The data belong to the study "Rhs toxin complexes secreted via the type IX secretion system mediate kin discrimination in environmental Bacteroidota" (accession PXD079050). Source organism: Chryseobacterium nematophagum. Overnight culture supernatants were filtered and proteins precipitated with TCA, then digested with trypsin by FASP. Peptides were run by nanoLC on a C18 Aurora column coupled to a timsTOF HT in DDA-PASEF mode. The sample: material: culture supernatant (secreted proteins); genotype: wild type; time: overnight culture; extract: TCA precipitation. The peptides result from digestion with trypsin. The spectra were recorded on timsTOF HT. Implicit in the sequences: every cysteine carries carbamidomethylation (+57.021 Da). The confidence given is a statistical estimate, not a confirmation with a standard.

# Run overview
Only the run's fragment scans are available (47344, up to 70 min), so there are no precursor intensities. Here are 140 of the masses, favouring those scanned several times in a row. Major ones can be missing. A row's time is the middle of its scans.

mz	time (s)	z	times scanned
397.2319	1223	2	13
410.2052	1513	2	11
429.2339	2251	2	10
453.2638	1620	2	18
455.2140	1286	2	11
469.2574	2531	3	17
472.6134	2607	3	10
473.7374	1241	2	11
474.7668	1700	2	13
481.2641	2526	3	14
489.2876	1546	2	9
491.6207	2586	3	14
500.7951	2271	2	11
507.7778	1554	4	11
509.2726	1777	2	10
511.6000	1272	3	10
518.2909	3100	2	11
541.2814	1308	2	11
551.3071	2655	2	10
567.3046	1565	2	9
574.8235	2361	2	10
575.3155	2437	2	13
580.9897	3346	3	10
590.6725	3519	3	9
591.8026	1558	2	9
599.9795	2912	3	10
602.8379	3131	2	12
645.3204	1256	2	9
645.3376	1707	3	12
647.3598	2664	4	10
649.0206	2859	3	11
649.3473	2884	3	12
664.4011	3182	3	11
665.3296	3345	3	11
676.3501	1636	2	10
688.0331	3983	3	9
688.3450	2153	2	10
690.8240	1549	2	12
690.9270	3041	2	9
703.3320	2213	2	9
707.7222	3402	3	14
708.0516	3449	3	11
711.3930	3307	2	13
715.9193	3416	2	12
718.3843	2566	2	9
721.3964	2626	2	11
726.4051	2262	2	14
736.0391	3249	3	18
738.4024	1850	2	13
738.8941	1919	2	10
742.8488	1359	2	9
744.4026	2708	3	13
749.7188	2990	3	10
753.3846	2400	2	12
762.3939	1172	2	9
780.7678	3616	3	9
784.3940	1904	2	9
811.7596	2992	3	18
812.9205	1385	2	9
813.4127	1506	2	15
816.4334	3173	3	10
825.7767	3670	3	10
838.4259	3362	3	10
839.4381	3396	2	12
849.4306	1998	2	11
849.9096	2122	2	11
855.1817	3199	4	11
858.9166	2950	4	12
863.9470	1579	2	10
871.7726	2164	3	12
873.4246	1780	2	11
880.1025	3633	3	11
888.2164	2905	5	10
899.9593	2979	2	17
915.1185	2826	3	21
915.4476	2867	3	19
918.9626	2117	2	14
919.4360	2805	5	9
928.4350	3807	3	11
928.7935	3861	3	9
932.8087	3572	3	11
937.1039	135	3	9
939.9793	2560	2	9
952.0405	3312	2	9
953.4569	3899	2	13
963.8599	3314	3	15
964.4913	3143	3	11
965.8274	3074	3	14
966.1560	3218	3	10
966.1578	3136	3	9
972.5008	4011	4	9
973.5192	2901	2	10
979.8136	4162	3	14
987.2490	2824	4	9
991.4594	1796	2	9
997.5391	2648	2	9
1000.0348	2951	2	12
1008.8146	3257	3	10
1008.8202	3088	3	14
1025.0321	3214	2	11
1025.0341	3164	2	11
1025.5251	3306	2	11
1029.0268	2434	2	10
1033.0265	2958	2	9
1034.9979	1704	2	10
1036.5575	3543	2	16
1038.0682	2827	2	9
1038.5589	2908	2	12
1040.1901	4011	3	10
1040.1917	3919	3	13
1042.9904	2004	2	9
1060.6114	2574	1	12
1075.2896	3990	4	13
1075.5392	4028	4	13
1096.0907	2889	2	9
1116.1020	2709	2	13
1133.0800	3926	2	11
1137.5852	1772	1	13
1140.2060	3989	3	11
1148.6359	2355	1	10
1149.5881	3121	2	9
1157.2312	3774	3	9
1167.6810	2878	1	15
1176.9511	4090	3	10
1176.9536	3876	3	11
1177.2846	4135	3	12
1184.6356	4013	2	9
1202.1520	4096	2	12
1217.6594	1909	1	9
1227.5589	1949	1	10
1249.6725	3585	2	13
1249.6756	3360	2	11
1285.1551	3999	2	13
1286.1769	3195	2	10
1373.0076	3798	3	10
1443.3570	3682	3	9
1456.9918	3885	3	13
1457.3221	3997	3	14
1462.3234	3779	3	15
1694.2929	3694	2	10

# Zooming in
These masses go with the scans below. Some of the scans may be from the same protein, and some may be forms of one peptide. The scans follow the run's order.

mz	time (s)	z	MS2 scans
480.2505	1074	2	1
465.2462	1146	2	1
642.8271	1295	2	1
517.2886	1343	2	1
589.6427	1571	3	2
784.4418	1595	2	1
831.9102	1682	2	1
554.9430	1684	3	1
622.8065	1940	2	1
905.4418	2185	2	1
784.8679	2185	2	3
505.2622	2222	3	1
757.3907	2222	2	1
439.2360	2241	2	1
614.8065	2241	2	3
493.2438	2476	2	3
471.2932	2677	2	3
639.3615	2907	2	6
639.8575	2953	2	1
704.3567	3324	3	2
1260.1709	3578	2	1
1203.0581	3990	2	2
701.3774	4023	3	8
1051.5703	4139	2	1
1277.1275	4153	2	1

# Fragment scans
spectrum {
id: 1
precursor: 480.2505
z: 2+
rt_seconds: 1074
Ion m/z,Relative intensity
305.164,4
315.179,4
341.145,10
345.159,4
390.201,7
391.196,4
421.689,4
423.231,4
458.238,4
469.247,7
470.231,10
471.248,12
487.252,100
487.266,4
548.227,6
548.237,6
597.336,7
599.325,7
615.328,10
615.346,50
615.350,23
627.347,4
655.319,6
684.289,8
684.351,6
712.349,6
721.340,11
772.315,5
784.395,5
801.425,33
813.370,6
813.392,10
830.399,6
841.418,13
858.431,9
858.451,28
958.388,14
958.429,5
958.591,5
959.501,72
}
Ions assigned:
390.201 y3 +NEK
487.252 y4 +P
615.346 y5 +K
801.425 y6 +W
858.451 y7 +G
345.159 b3 +TGW
684.351 b6 +KPN
813.392 b7 +E
469.247 y4-18
470.231 y4-17
597.336 y5-18
784.395 y6-17
841.418 y7-17
471.248 precursor-18(2+)
959.501 precursor
341.145 internal PNE
ID: TGWKPNEK
Match confidence: 0.99

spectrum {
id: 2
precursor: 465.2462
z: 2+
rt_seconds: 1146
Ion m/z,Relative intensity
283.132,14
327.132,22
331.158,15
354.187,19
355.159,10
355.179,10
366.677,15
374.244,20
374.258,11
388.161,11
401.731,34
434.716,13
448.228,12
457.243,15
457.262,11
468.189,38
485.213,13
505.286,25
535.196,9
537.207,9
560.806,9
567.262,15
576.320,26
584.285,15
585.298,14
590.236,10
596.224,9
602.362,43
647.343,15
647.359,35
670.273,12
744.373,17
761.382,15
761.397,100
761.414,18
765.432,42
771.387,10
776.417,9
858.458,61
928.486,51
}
Ions assigned:
374.244 y3 +VQK
505.286 y4 +M
576.320 y5 +A
647.359 y6 +A
761.397 y7 +N
858.458 y8 +P
744.373 y7-17
ID: APNAAMVQK
Match confidence: 0.99

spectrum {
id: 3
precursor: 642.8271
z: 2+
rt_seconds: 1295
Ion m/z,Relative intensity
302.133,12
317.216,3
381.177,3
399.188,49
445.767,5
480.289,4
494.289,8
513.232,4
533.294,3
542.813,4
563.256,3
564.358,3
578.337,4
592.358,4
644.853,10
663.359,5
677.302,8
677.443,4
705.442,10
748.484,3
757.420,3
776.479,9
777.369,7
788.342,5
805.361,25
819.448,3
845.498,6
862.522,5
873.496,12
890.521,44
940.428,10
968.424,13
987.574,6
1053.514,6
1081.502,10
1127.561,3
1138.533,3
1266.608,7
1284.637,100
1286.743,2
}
Ions assigned:
317.216 y3 +LGK
480.289 y4 +Y
563.256 b4
677.302 b5 +N
805.361 b6 +Q
968.424 b7 +Y
1081.502 b8 +L
1138.533 b9 +G
788.342 b6-17
777.369 a6
940.428 a7
1053.514 a8
1284.637 precursor
ID: NREYNQYLGK
Match confidence: 0.99

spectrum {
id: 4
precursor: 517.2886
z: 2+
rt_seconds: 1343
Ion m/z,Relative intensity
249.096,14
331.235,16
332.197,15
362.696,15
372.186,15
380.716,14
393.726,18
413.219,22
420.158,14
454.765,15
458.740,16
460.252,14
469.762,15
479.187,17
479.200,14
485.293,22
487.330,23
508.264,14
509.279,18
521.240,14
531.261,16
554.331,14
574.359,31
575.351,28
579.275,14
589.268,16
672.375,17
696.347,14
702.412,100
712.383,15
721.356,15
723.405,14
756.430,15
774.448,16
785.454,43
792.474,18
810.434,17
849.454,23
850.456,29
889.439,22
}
Ions assigned:
331.235 y3 +IAK
487.330 y5 +GV
574.359 y6 +S
702.412 y7 +Q
849.454 y8 +M(ox)
785.454 y8-64
485.293 precursor-64(2+)
420.158 internal M(ox)QSG
ID: ALM(ox)QSGVIAK
Match confidence: 0.99

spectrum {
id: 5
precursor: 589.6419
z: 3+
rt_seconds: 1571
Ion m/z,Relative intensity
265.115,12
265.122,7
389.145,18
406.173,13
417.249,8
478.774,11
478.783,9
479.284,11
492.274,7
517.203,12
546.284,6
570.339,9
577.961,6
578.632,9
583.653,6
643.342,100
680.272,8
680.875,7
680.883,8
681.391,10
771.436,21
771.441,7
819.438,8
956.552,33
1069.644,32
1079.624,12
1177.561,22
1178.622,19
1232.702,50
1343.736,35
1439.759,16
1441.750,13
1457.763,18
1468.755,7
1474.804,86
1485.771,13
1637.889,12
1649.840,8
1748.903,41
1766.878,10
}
Ions assigned:
417.249 y3 +IER
546.284 y4 +E
643.342 y5 +P
771.436 y6 +K
956.552 y8 +GK
478.783 y8(2+)
1069.644 y9 +L
1232.702 y10 +Y
680.883 y11(2+) +Q
1474.804 y12 +N
492.274 y12(3+)
1637.889 y13 +Y
819.438 y13(2+)
1343.736 y11-17
1457.763 y12-17
389.145 b3-18
517.203 b4-18
680.272 b5-18
265.115 a2
406.173 internal YNQ
479.284 y8(2+) isotope
681.391 y11(2+) isotope
ID: EYNQYLGKKPEIER
Match confidence: 0.99

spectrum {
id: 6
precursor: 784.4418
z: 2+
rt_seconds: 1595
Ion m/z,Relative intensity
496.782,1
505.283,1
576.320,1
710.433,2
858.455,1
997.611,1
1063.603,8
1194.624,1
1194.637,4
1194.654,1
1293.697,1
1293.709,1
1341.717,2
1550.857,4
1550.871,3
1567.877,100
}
Against scan 2, this peptide measures about 638.39 Da heavier. Shared peaks include scan 2's y4, y5 and y8.
Ions assigned:
505.283 y4
576.320 y5 +A
858.455 y8 +PNA
1341.717 y13
710.433 b7
496.782 b10(2+) +PNA
1063.603 b11 +A
1194.637 b12 +M
1293.709 b13 +V
1567.877 precursor
ID: LLAANRAPNAAMVQK
Match confidence: 0.90

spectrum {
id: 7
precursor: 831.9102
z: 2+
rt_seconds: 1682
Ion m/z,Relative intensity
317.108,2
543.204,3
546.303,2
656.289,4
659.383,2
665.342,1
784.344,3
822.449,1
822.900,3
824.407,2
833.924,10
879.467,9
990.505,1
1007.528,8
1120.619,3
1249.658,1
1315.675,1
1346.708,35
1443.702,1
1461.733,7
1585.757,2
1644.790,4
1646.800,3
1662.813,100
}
Ions assigned:
546.303 y4
659.383 y5 +I
822.449 y6 +Y
879.467 y7 +G
1007.528 y8 +Q
1120.619 y9 +I
1249.658 y10 +E
1346.708 y11 +P
1461.733 y12 +D
317.108 b3 +SND
543.204 b5 +PE
656.289 b6 +I
784.344 b7 +Q
990.505 y8-17
665.342 y11-17(2+)
822.900 precursor-18(2+)
1662.813 precursor
ID: SNDPEIQGYINEKR
Match confidence: 0.99

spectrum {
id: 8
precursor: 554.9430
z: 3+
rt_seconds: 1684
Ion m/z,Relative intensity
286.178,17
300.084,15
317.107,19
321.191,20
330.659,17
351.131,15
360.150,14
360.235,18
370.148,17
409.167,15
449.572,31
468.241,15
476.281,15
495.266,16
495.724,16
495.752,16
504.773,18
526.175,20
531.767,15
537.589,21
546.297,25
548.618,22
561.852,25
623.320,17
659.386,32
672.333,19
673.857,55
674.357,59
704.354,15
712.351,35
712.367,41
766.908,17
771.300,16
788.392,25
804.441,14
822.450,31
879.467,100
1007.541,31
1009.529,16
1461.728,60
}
Same neutral mass as scan 7, at another charge and at about the same time. The peaks in common include scan 7's b3, y4, y5, y6, y7, y8 and y12.
Ions assigned:
546.297 y4
659.386 y5 +I
822.450 y6 +Y
879.467 y7 +G
1007.541 y8 +Q
673.857 y11(2+) +PEI
449.572 y11(3+)
1461.728 y12 +D
788.392 y13(2+) +N
317.107 b3 +SND
321.191 y5-18(2+)
804.441 y6-18
495.266 y8-18(2+)
495.752 y8-17(2+)
300.084 b3-17
526.175 b5-17
674.357 y11(2+) isotope
ID: SNDPEIQGYINEKR
Match confidence: 0.99

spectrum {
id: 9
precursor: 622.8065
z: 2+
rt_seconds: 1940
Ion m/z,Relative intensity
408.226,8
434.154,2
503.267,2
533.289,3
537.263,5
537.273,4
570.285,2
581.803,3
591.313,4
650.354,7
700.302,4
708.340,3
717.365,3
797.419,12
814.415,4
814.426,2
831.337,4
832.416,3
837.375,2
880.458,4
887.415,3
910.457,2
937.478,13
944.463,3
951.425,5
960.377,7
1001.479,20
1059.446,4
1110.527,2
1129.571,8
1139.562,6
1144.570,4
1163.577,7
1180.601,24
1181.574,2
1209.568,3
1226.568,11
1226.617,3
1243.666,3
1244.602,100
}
Ions assigned:
408.226 y3 +NFK
537.263 y4 +E
650.354 y5 +L
797.419 y6 +F
944.463 y7 +M(ox)
1001.479 y8 +G
1129.571 y9 +K
708.340 b6
837.375 b7 +E
951.425 b8 +N
880.458 y7-64
937.478 y8-64
1244.602 precursor
ID: DKGM(ox)FLENFK
Match confidence: 0.99
Probably mixed in: VSVEMYDMSGK, 2+, precursor 623.28. Ions: y6 700.302, y7 831.337, y8 960.377, y9 1059.446

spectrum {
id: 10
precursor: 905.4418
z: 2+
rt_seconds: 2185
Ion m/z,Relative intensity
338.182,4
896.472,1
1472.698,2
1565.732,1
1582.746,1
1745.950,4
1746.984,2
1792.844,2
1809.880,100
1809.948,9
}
Ions assigned:
338.182 y2 +YR
1582.746 y13
1472.698 b13
1565.732 y13-17
1809.880 precursor
ID: NLPGQ(deam)FERETIADYR
Match confidence: 0.50

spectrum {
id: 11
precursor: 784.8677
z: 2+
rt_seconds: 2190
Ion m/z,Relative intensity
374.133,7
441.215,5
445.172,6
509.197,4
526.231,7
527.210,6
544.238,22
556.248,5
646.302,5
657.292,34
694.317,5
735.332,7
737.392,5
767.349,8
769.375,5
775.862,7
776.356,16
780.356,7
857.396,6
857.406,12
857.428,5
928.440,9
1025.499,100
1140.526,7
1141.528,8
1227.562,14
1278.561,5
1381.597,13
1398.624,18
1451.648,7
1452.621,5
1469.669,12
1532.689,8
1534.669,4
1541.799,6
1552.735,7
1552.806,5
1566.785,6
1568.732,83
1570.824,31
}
Ions assigned:
441.215 y3 +YMK
556.248 y4 +D
657.292 y5 +T
857.406 y7 +SI
928.440 y8 +A
1025.499 y9 +P
1140.526 y10 +D
1227.562 y11 +S
1398.624 y13 +GN
1469.669 y14 +A
735.332 y14(2+)
544.238 b6
1381.597 y13-17
1451.648 y14-18
1452.621 y14-17
526.231 b6-18
527.210 b6-17
694.317 b8-18
775.862 precursor-18(2+)
776.356 precursor-17(2+)
1568.732 precursor
374.133 internal GNSD
1141.528 y10 isotope
ID: VAGNSDPASITDYMK
Match confidence: 0.99

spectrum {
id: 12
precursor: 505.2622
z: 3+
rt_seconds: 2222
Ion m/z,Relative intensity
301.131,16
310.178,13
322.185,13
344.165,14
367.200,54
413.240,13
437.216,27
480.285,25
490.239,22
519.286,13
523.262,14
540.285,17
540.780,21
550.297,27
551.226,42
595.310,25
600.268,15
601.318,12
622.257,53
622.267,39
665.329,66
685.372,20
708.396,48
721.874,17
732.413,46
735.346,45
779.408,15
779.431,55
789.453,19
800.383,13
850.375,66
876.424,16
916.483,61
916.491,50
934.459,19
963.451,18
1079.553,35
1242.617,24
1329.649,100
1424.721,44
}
Ions assigned:
367.200 y3 +YGK
480.285 y4 +I
595.310 y5 +D
708.396 y6 +I
779.431 y7 +A
916.491 y8 +H
1079.553 y9 +Y
540.285 y9(2+)
1242.617 y10 +Y
1329.649 y11 +S
665.329 y11(2+)
721.874 y12(2+) +L
735.346 b6
1424.721 y12-18
301.131 internal YH
413.240 internal AIDI
437.216 internal HAID
551.226 internal SYYH
ID: ALSYYHAIDIYGK
Match confidence: 0.99

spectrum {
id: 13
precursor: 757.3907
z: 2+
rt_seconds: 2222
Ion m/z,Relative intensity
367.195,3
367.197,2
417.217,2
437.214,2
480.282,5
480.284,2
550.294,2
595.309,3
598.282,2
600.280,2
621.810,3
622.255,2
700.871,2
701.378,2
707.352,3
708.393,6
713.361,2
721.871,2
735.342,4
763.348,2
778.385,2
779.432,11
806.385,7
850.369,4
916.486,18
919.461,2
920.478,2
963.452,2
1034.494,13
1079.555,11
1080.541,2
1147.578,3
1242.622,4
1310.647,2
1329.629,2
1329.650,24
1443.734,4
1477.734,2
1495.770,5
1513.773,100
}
The same neutral mass as scan 12, in a different charge state and at about the same time. Recurring here: scan 12's y5, y6, y7, y8, y9, y10, y11 and y12(2+).
Ions assigned:
367.197 y3 +YGK
480.282 y4 +I
595.309 y5 +D
708.393 y6 +I
779.432 y7 +A
916.486 y8 +H
1079.555 y9 +Y
1242.622 y10 +Y
621.810 y10(2+)
1329.650 y11 +S
721.871 y12(2+) +L
598.282 b5
735.342 b6 +H
806.385 b7 +A
919.461 b8 +I
1034.494 b9 +D
1147.578 b10 +I
1310.647 b11 +Y
713.361 y12-17(2+)
417.217 b4-18
707.352 a6
778.385 a7
1513.773 precursor
437.214 internal HAID
ID: ALSYYHAIDIYGK
Match confidence: 0.99

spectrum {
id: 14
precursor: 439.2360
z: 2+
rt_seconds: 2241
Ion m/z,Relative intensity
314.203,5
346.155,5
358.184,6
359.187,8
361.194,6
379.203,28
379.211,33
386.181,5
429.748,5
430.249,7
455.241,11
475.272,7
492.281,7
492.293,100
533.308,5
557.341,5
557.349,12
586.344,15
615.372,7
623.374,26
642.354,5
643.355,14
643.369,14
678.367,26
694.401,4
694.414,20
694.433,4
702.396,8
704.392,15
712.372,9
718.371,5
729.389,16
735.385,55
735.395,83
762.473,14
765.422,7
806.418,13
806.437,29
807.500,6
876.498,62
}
Ions assigned:
379.211 y3 +GFR
492.293 y4 +I
678.367 y5 +W
735.395 y6 +G
806.437 y7 +A
386.181 b4
475.272 y4-17
718.371 y6-17
ID: AAGWIGFR
Match confidence: 0.99

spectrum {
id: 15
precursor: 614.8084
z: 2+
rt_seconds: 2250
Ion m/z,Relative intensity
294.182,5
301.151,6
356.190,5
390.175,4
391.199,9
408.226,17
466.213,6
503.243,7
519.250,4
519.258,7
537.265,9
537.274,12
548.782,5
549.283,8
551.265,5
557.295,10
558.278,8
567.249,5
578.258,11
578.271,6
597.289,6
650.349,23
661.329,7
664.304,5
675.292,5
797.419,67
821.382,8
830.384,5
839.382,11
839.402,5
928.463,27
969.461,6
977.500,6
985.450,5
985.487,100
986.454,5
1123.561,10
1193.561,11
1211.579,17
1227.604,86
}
Against scan 9, this peptide measures about 16.00 Da lighter. Recurring here: that scan's y3, y4, y5 and y6. Moved by the same mass: that scan's b7 to 821.382, y7 to 928.463, y8 to 985.487.
Ions assigned:
294.182 y2 +FK
408.226 y3 +N
537.265 y4 +E
650.349 y5 +L
797.419 y6 +F
928.463 y7 +M
985.487 y8 +G
557.295 y9(2+) +K
301.151 b3 +DKG
821.382 b7
391.199 y3-17
519.258 y4-18
548.782 y9-17(2+)
ID: DKGMFLENFK
Match confidence: 0.99

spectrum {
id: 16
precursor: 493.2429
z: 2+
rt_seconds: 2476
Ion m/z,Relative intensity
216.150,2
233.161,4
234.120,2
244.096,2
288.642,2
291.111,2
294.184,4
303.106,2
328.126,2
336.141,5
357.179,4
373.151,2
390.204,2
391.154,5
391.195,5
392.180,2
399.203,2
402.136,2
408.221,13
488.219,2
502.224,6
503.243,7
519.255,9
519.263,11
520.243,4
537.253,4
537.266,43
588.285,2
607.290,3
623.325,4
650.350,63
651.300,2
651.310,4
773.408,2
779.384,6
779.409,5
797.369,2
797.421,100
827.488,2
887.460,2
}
Compared with scan 15, this peptide measures about 243.13 Da lighter. The peaks in common include scan 15's y2, y3, y4, y5 and y6.
Ions assigned:
294.184 y2 +FK
408.221 y3 +N
537.266 y4 +E
650.350 y5 +L
797.421 y6 +F
336.141 b3 +GMF
391.195 y3-17
519.255 y4-18
520.243 y4-17
779.409 y6-18
390.204 y6-18(2+)
357.179 internal LEN
ID: GMFLENFK
Match confidence: 0.99

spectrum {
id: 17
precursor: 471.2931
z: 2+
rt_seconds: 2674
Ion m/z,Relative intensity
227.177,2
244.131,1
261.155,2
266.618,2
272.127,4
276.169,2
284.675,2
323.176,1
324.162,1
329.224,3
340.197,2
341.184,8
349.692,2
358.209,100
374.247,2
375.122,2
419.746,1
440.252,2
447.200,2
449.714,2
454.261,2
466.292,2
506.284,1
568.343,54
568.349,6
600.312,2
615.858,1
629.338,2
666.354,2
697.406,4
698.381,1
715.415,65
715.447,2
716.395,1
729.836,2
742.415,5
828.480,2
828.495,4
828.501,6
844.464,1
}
Ions assigned:
261.155 y2 +NK
358.209 y3 +P
568.343 y5 +PI
284.675 y5(2+)
715.415 y6 +F
828.495 y7 +L
227.177 b2 +LL
374.247 b3 +F
244.131 y2-17
340.197 y3-18
341.184 y3-17
454.261 y4-17
698.381 y6-17
349.692 y6-17(2+)
ID: LLFPIPNK
Match confidence: 0.99

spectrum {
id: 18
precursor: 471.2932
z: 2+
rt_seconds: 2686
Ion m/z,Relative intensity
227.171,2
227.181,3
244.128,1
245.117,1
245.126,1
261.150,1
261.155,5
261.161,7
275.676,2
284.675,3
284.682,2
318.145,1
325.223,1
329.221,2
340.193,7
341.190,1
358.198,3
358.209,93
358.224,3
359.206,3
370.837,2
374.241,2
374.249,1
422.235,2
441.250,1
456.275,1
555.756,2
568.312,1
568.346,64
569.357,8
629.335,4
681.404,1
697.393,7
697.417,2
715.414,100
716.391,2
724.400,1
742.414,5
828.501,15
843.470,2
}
Same precursor as scan 17 and at about the same time. Shared peaks include that scan's b3, y2, y3, y5, y5(2+), y6 and y7.
Ions assigned:
261.155 y2 +NK
358.209 y3 +P
568.346 y5 +PI
284.675 y5(2+)
715.414 y6 +F
828.501 y7 +L
374.241 b3 +LLF
244.128 y2-17
261.161 internal LF
ID: LLFPIPNK
Match confidence: 0.99

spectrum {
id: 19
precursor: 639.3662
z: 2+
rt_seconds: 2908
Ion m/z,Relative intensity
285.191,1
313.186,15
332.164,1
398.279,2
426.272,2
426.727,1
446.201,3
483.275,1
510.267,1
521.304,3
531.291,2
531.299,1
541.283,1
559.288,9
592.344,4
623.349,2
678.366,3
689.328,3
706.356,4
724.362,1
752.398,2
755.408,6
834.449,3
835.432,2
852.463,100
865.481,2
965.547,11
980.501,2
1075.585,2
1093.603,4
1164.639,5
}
Ions assigned:
521.304 y4
592.344 y5 +A
755.408 y6 +Y
852.463 y7 +P
965.547 y8 +I
483.275 y8(2+)
1093.603 y9 +Q
1164.639 y10 +A
313.186 b3 +IAQ
426.272 b4 +I
835.432 y7-17
285.191 a3
398.279 a4
446.201 internal PYAN
559.288 internal PYANL
706.356 internal PYANLF
ID: IAQIPYANLFK
Match confidence: 0.99
Probably mixed in: LALDLEIATYR, 2+, precursor 639.36. Ions: y4 510.267, y5 623.349, y7 865.481, y8 980.501

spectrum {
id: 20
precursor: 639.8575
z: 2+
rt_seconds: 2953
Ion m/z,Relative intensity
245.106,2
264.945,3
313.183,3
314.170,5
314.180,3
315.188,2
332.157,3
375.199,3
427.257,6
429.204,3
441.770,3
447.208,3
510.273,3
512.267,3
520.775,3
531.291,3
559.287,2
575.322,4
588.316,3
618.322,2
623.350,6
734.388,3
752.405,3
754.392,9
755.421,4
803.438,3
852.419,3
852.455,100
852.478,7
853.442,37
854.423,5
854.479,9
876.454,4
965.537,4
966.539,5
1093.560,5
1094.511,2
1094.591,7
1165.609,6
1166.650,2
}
Against scan 19, the neutral mass is about 0.98 Da heavier. Recurring here: scan 19's y6, y7 and y8. Moved by the same mass: that scan's b3 to 314.170, b4 to 427.257, y9 to 1094.591, y10 to 1165.609.
Ions assigned:
755.421 y6
852.455 y7 +P
965.537 y8 +I
1094.591 y9 +Q(deam)
1165.609 y10 +A
314.170 b3 +IAQ(deam)
427.257 b4 +I
575.322 y5-17
332.157 internal PYA
375.199 internal NLF
559.287 internal PYANL
ID: IAQ(deam)IPYANLFK
Match confidence: 0.98

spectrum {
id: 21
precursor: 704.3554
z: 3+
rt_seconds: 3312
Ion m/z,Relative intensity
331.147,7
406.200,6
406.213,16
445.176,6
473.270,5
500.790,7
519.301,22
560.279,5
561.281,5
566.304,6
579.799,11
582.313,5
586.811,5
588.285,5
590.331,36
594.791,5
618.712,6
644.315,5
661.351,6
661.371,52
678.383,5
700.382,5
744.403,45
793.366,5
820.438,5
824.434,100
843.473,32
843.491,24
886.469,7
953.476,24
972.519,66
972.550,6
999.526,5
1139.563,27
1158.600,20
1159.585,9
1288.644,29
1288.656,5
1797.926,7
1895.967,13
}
Ions assigned:
406.213 y4
519.301 y5 +L
590.331 y6 +A
661.371 y7 +A
824.434 y8 +Y
953.476 y9 +E
1139.563 y10 +W
744.403 b6
843.473 b7 +V
972.519 b8 +E
1158.600 b9 +W
579.799 b9(2+)
644.315 b10(2+) +E
561.281 y10-18(2+)
445.176 internal EWE
ID: FRLPTEVEWEYAALGMAK
Match confidence: 0.99

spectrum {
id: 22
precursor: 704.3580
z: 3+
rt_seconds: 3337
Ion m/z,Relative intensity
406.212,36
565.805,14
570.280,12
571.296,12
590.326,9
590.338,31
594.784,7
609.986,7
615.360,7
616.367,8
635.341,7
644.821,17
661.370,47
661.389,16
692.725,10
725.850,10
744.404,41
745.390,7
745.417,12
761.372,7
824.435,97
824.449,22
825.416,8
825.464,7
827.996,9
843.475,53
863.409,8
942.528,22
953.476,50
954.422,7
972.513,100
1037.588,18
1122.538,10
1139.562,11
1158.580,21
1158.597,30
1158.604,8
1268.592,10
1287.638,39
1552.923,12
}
The same precursor as scan 21 and at about the same time. The peaks in common include that scan's b8, b9, y4, y6, y7, y8, y9 and y10.
Ions assigned:
406.212 y4
590.338 y6 +AL
661.370 y7 +A
824.435 y8 +Y
953.476 y9 +E
1139.562 y10 +W
570.280 y10(2+)
1268.592 y11 +E
615.360 b5
744.404 b6 +E
843.475 b7 +V
972.513 b8 +E
1158.597 b9 +W
1287.638 b10 +E
725.850 b11(2+) +Y
761.372 b12(2+) +A
1122.538 y10-17
825.464 b7-18
ID: FRLPTEVEWEYAALGMAK
Match confidence: 0.99

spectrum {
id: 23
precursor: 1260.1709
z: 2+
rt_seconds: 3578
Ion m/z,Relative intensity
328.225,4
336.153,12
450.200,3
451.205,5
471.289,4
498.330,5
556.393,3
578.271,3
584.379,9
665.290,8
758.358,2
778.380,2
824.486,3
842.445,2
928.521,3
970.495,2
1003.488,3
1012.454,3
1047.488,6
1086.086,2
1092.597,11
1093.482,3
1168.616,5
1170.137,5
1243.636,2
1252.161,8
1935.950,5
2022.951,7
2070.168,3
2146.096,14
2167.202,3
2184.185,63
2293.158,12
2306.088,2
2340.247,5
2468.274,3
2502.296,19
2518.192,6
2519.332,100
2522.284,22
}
Relative to scan 18, this peptide measures about 1577.76 Da heavier. Shifted by that mass: scan 18's y3 to 1935.950 (y17 here), y5 to 2146.096 (y19 here), y6 to 2293.158 (y20 here).
Ions assigned:
336.153 y3 +PGY
450.200 y4 +N
665.290 y6 +SQ
778.380 y7 +L
1093.482 y10 +NSN
1935.950 y17
2146.096 y19 +PI
2293.158 y20 +F
471.289 b4
584.379 b5 +I
2070.168 b18
2184.185 b19 +N
1092.597 b19(2+)
2519.332 precursor
ID: LLFPIPNKYLNLNSNLSQNPGY
Match confidence: 0.90

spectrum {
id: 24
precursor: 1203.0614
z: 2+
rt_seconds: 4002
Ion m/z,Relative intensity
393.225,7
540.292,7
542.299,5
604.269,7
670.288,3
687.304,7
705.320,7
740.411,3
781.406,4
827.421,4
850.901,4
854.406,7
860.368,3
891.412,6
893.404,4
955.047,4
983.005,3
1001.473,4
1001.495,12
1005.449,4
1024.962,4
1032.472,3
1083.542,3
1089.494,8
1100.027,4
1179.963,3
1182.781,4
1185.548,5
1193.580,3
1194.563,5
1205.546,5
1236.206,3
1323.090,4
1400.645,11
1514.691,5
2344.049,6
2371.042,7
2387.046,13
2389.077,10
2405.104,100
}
Ions assigned:
393.225 y3 +FAR
540.292 y4 +F
854.406 y7 +NEA
1001.473 y8 +F
1400.645 y12
1514.691 y13 +N
850.901 y14(2+) +W
604.269 b5
705.320 b6 +T
891.412 b7 +W
1005.449 b8 +N
1083.542 y9-17
687.304 b6-18
2405.104 precursor
ID: DLNFNTWNADNVFNEAFFAR
Match confidence: 0.90

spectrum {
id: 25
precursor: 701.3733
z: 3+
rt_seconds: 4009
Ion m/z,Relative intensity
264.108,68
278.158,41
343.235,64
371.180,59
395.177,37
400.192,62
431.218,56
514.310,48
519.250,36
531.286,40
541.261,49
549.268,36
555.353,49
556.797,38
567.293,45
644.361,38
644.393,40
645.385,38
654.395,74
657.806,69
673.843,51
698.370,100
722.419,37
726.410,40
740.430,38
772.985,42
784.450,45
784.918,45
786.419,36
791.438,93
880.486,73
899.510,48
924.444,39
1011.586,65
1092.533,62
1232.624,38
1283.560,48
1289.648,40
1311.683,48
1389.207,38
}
Ions assigned:
531.286 y4
644.361 y5 +I
791.438 y6 +F
740.430 b8
1011.586 b11 +SAL
1311.683 b14 +NAD
400.192 y3-18
722.419 b8-18
880.486 b10-18
ID: AGVATVLQSALNADFILNER
Match confidence: 0.90

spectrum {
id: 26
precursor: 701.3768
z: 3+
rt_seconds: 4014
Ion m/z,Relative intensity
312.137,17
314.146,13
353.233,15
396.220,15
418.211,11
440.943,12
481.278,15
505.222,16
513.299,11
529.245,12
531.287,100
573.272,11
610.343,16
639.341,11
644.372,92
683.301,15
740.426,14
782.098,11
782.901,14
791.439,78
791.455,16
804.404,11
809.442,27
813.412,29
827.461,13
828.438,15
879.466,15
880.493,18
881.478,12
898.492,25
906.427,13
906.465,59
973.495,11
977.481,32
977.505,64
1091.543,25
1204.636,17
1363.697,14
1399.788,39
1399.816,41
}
The same precursor as scan 25 and at about the same time. The peaks in common include scan 25's b8, y4, y5 and y6.
Ions assigned:
531.287 y4
644.372 y5 +I
791.439 y6 +F
396.220 y6(2+)
906.465 y7 +D
977.505 y8 +A
1091.543 y9 +N
1204.636 y10 +L
740.426 b8
827.461 b9 +S
898.492 b10 +A
481.278 b6-18
809.442 b9-18
880.493 b10-18
881.478 b10-17
ID: AGVATVLQSALNADFILNER
Match confidence: 0.99

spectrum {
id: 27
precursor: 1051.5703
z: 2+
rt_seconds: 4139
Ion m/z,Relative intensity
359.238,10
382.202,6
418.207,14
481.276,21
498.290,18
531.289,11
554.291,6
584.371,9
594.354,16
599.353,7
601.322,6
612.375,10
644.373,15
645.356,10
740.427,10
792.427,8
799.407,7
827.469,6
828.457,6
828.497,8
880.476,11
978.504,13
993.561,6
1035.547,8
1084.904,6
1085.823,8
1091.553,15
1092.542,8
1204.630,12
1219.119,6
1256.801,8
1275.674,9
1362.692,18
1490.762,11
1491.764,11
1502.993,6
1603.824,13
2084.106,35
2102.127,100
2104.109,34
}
Same neutral mass as scan 26, at another charge, but 2 min later. Recurring here: scan 26's b8, b9, y4, y5, y9 and y10.
Ions assigned:
418.207 y3 +NER
531.289 y4 +L
644.373 y5 +I
1091.553 y9
1204.630 y10 +L
1275.674 y11 +A
1362.692 y12 +S
1490.762 y13 +Q
1603.824 y14 +L
612.375 b7
740.427 b8 +Q
827.469 b9 +S
382.202 b5-18
481.276 b6-18
594.354 b7-18
880.476 b10-18
993.561 b11-18
2102.127 precursor
1491.764 y13 isotope
ID: AGVATVLQSALNADFILNER
Match confidence: 0.90

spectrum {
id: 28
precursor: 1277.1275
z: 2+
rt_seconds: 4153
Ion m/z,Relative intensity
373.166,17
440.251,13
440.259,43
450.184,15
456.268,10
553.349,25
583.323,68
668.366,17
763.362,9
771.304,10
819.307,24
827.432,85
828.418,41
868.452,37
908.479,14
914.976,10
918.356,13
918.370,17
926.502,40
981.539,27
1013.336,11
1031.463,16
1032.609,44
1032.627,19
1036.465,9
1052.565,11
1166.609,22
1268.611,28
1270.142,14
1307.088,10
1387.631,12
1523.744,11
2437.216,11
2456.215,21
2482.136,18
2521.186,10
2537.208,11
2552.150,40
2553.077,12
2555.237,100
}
Ions assigned:
440.259 y4
553.349 y5 +L
668.366 y6 +D
868.452 y8 +EA
981.539 y9 +I
1052.565 y10 +A
1166.609 y11 +N
819.307 b6
918.370 b7 +V
1031.463 b8 +I
1387.631 b11 +NEL
1268.611 precursor-17(2+)
ID: DFMFN(deam)YVINELNAIEADLPAPR
Match confidence: 0.80

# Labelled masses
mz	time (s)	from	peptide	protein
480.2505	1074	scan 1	TGWKPNEK	gldJ
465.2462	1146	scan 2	APNAAMVQK	gldJ
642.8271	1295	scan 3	NREYNQYLGK	gldJ
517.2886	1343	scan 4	ALM(ox)QSGVIAK	gldJ
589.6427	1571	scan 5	EYNQYLGKKPEIER	gldJ
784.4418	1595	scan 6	LLAANRAPNAAMVQK	gldJ
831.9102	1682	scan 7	SNDPEIQGYINEKR	gldJ
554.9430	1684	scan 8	SNDPEIQGYINEKR	gldJ
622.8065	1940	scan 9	DKGM(ox)FLENFK	gldJ
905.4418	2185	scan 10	NLPGQ(deam)FERETIADYR (uncertain)	gldJ, if the peptide is right
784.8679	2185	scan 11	VAGNSDPASITDYMK	RagB/SusD family nutrient uptake outer membrane protein (A0A3M7LBT6)
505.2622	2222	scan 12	ALSYYHAIDIYGK	RagB/SusD family nutrient uptake outer membrane protein (A0A3M7LBT6)
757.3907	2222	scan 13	ALSYYHAIDIYGK	RagB/SusD family nutrient uptake outer membrane protein (A0A3M7LBT6)
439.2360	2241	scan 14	AAGWIGFR	gldJ
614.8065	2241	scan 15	DKGMFLENFK	gldJ
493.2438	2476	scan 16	GMFLENFK	gldJ
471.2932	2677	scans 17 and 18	LLFPIPNK	RagB/SusD family nutrient uptake outer membrane protein (A0A3M7LBT6)
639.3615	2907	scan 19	IAQIPYANLFK	RagB/SusD family nutrient uptake outer membrane protein (A0A3M7LBT6)
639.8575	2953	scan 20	IAQ(deam)IPYANLFK	RagB/SusD family nutrient uptake outer membrane protein (A0A3M7LBT6)
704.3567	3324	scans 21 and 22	FRLPTEVEWEYAALGMAK	gldJ
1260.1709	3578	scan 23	LLFPIPNKYLNLNSNLSQNPGY	RagB/SusD family nutrient uptake outer membrane protein (A0A3M7LBT6)
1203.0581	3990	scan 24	DLNFNTWNADNVFNEAFFAR	RagB/SusD family nutrient uptake outer membrane protein (A0A3M7LBT6)
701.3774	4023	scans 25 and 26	AGVATVLQSALNADFILNER	RagB/SusD family nutrient uptake outer membrane protein (A0A3M7LBT6)
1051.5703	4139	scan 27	AGVATVLQSALNADFILNER	RagB/SusD family nutrient uptake outer membrane protein (A0A3M7LBT6)
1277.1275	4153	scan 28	DFMFN(deam)YVINELNAIEADLPAPR (uncertain)	RagB/SusD family nutrient uptake outer membrane protein (A0A3M7LBT6), if the peptide is right

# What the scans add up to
- Scans 1, 2, 3, 4, 5, 6, 7, 8, 9, 14, 15, 16, 21 and 22: 11 peptides of Gliding motility lipoprotein GldJ (gldJ, A0A3M7TE84). These scans cover residues 39-46, 188-197, 219-232, 246-294, 302-311 and 511-518 of its 533 residues. Scan 10 may belong here too.
- Scans 11, 12, 13, 17, 18, 19, 20, 23, 24, 25, 26 and 27: 7 peptides of RagB/SusD family nutrient uptake outer membrane protein (D1632_09150, A0A3M7LBT6). These scans cover residues 117-136, 181-193, 285-295, 369-383, 451-470 and 513-534 of its 534 residues. Scan 28 may belong here too.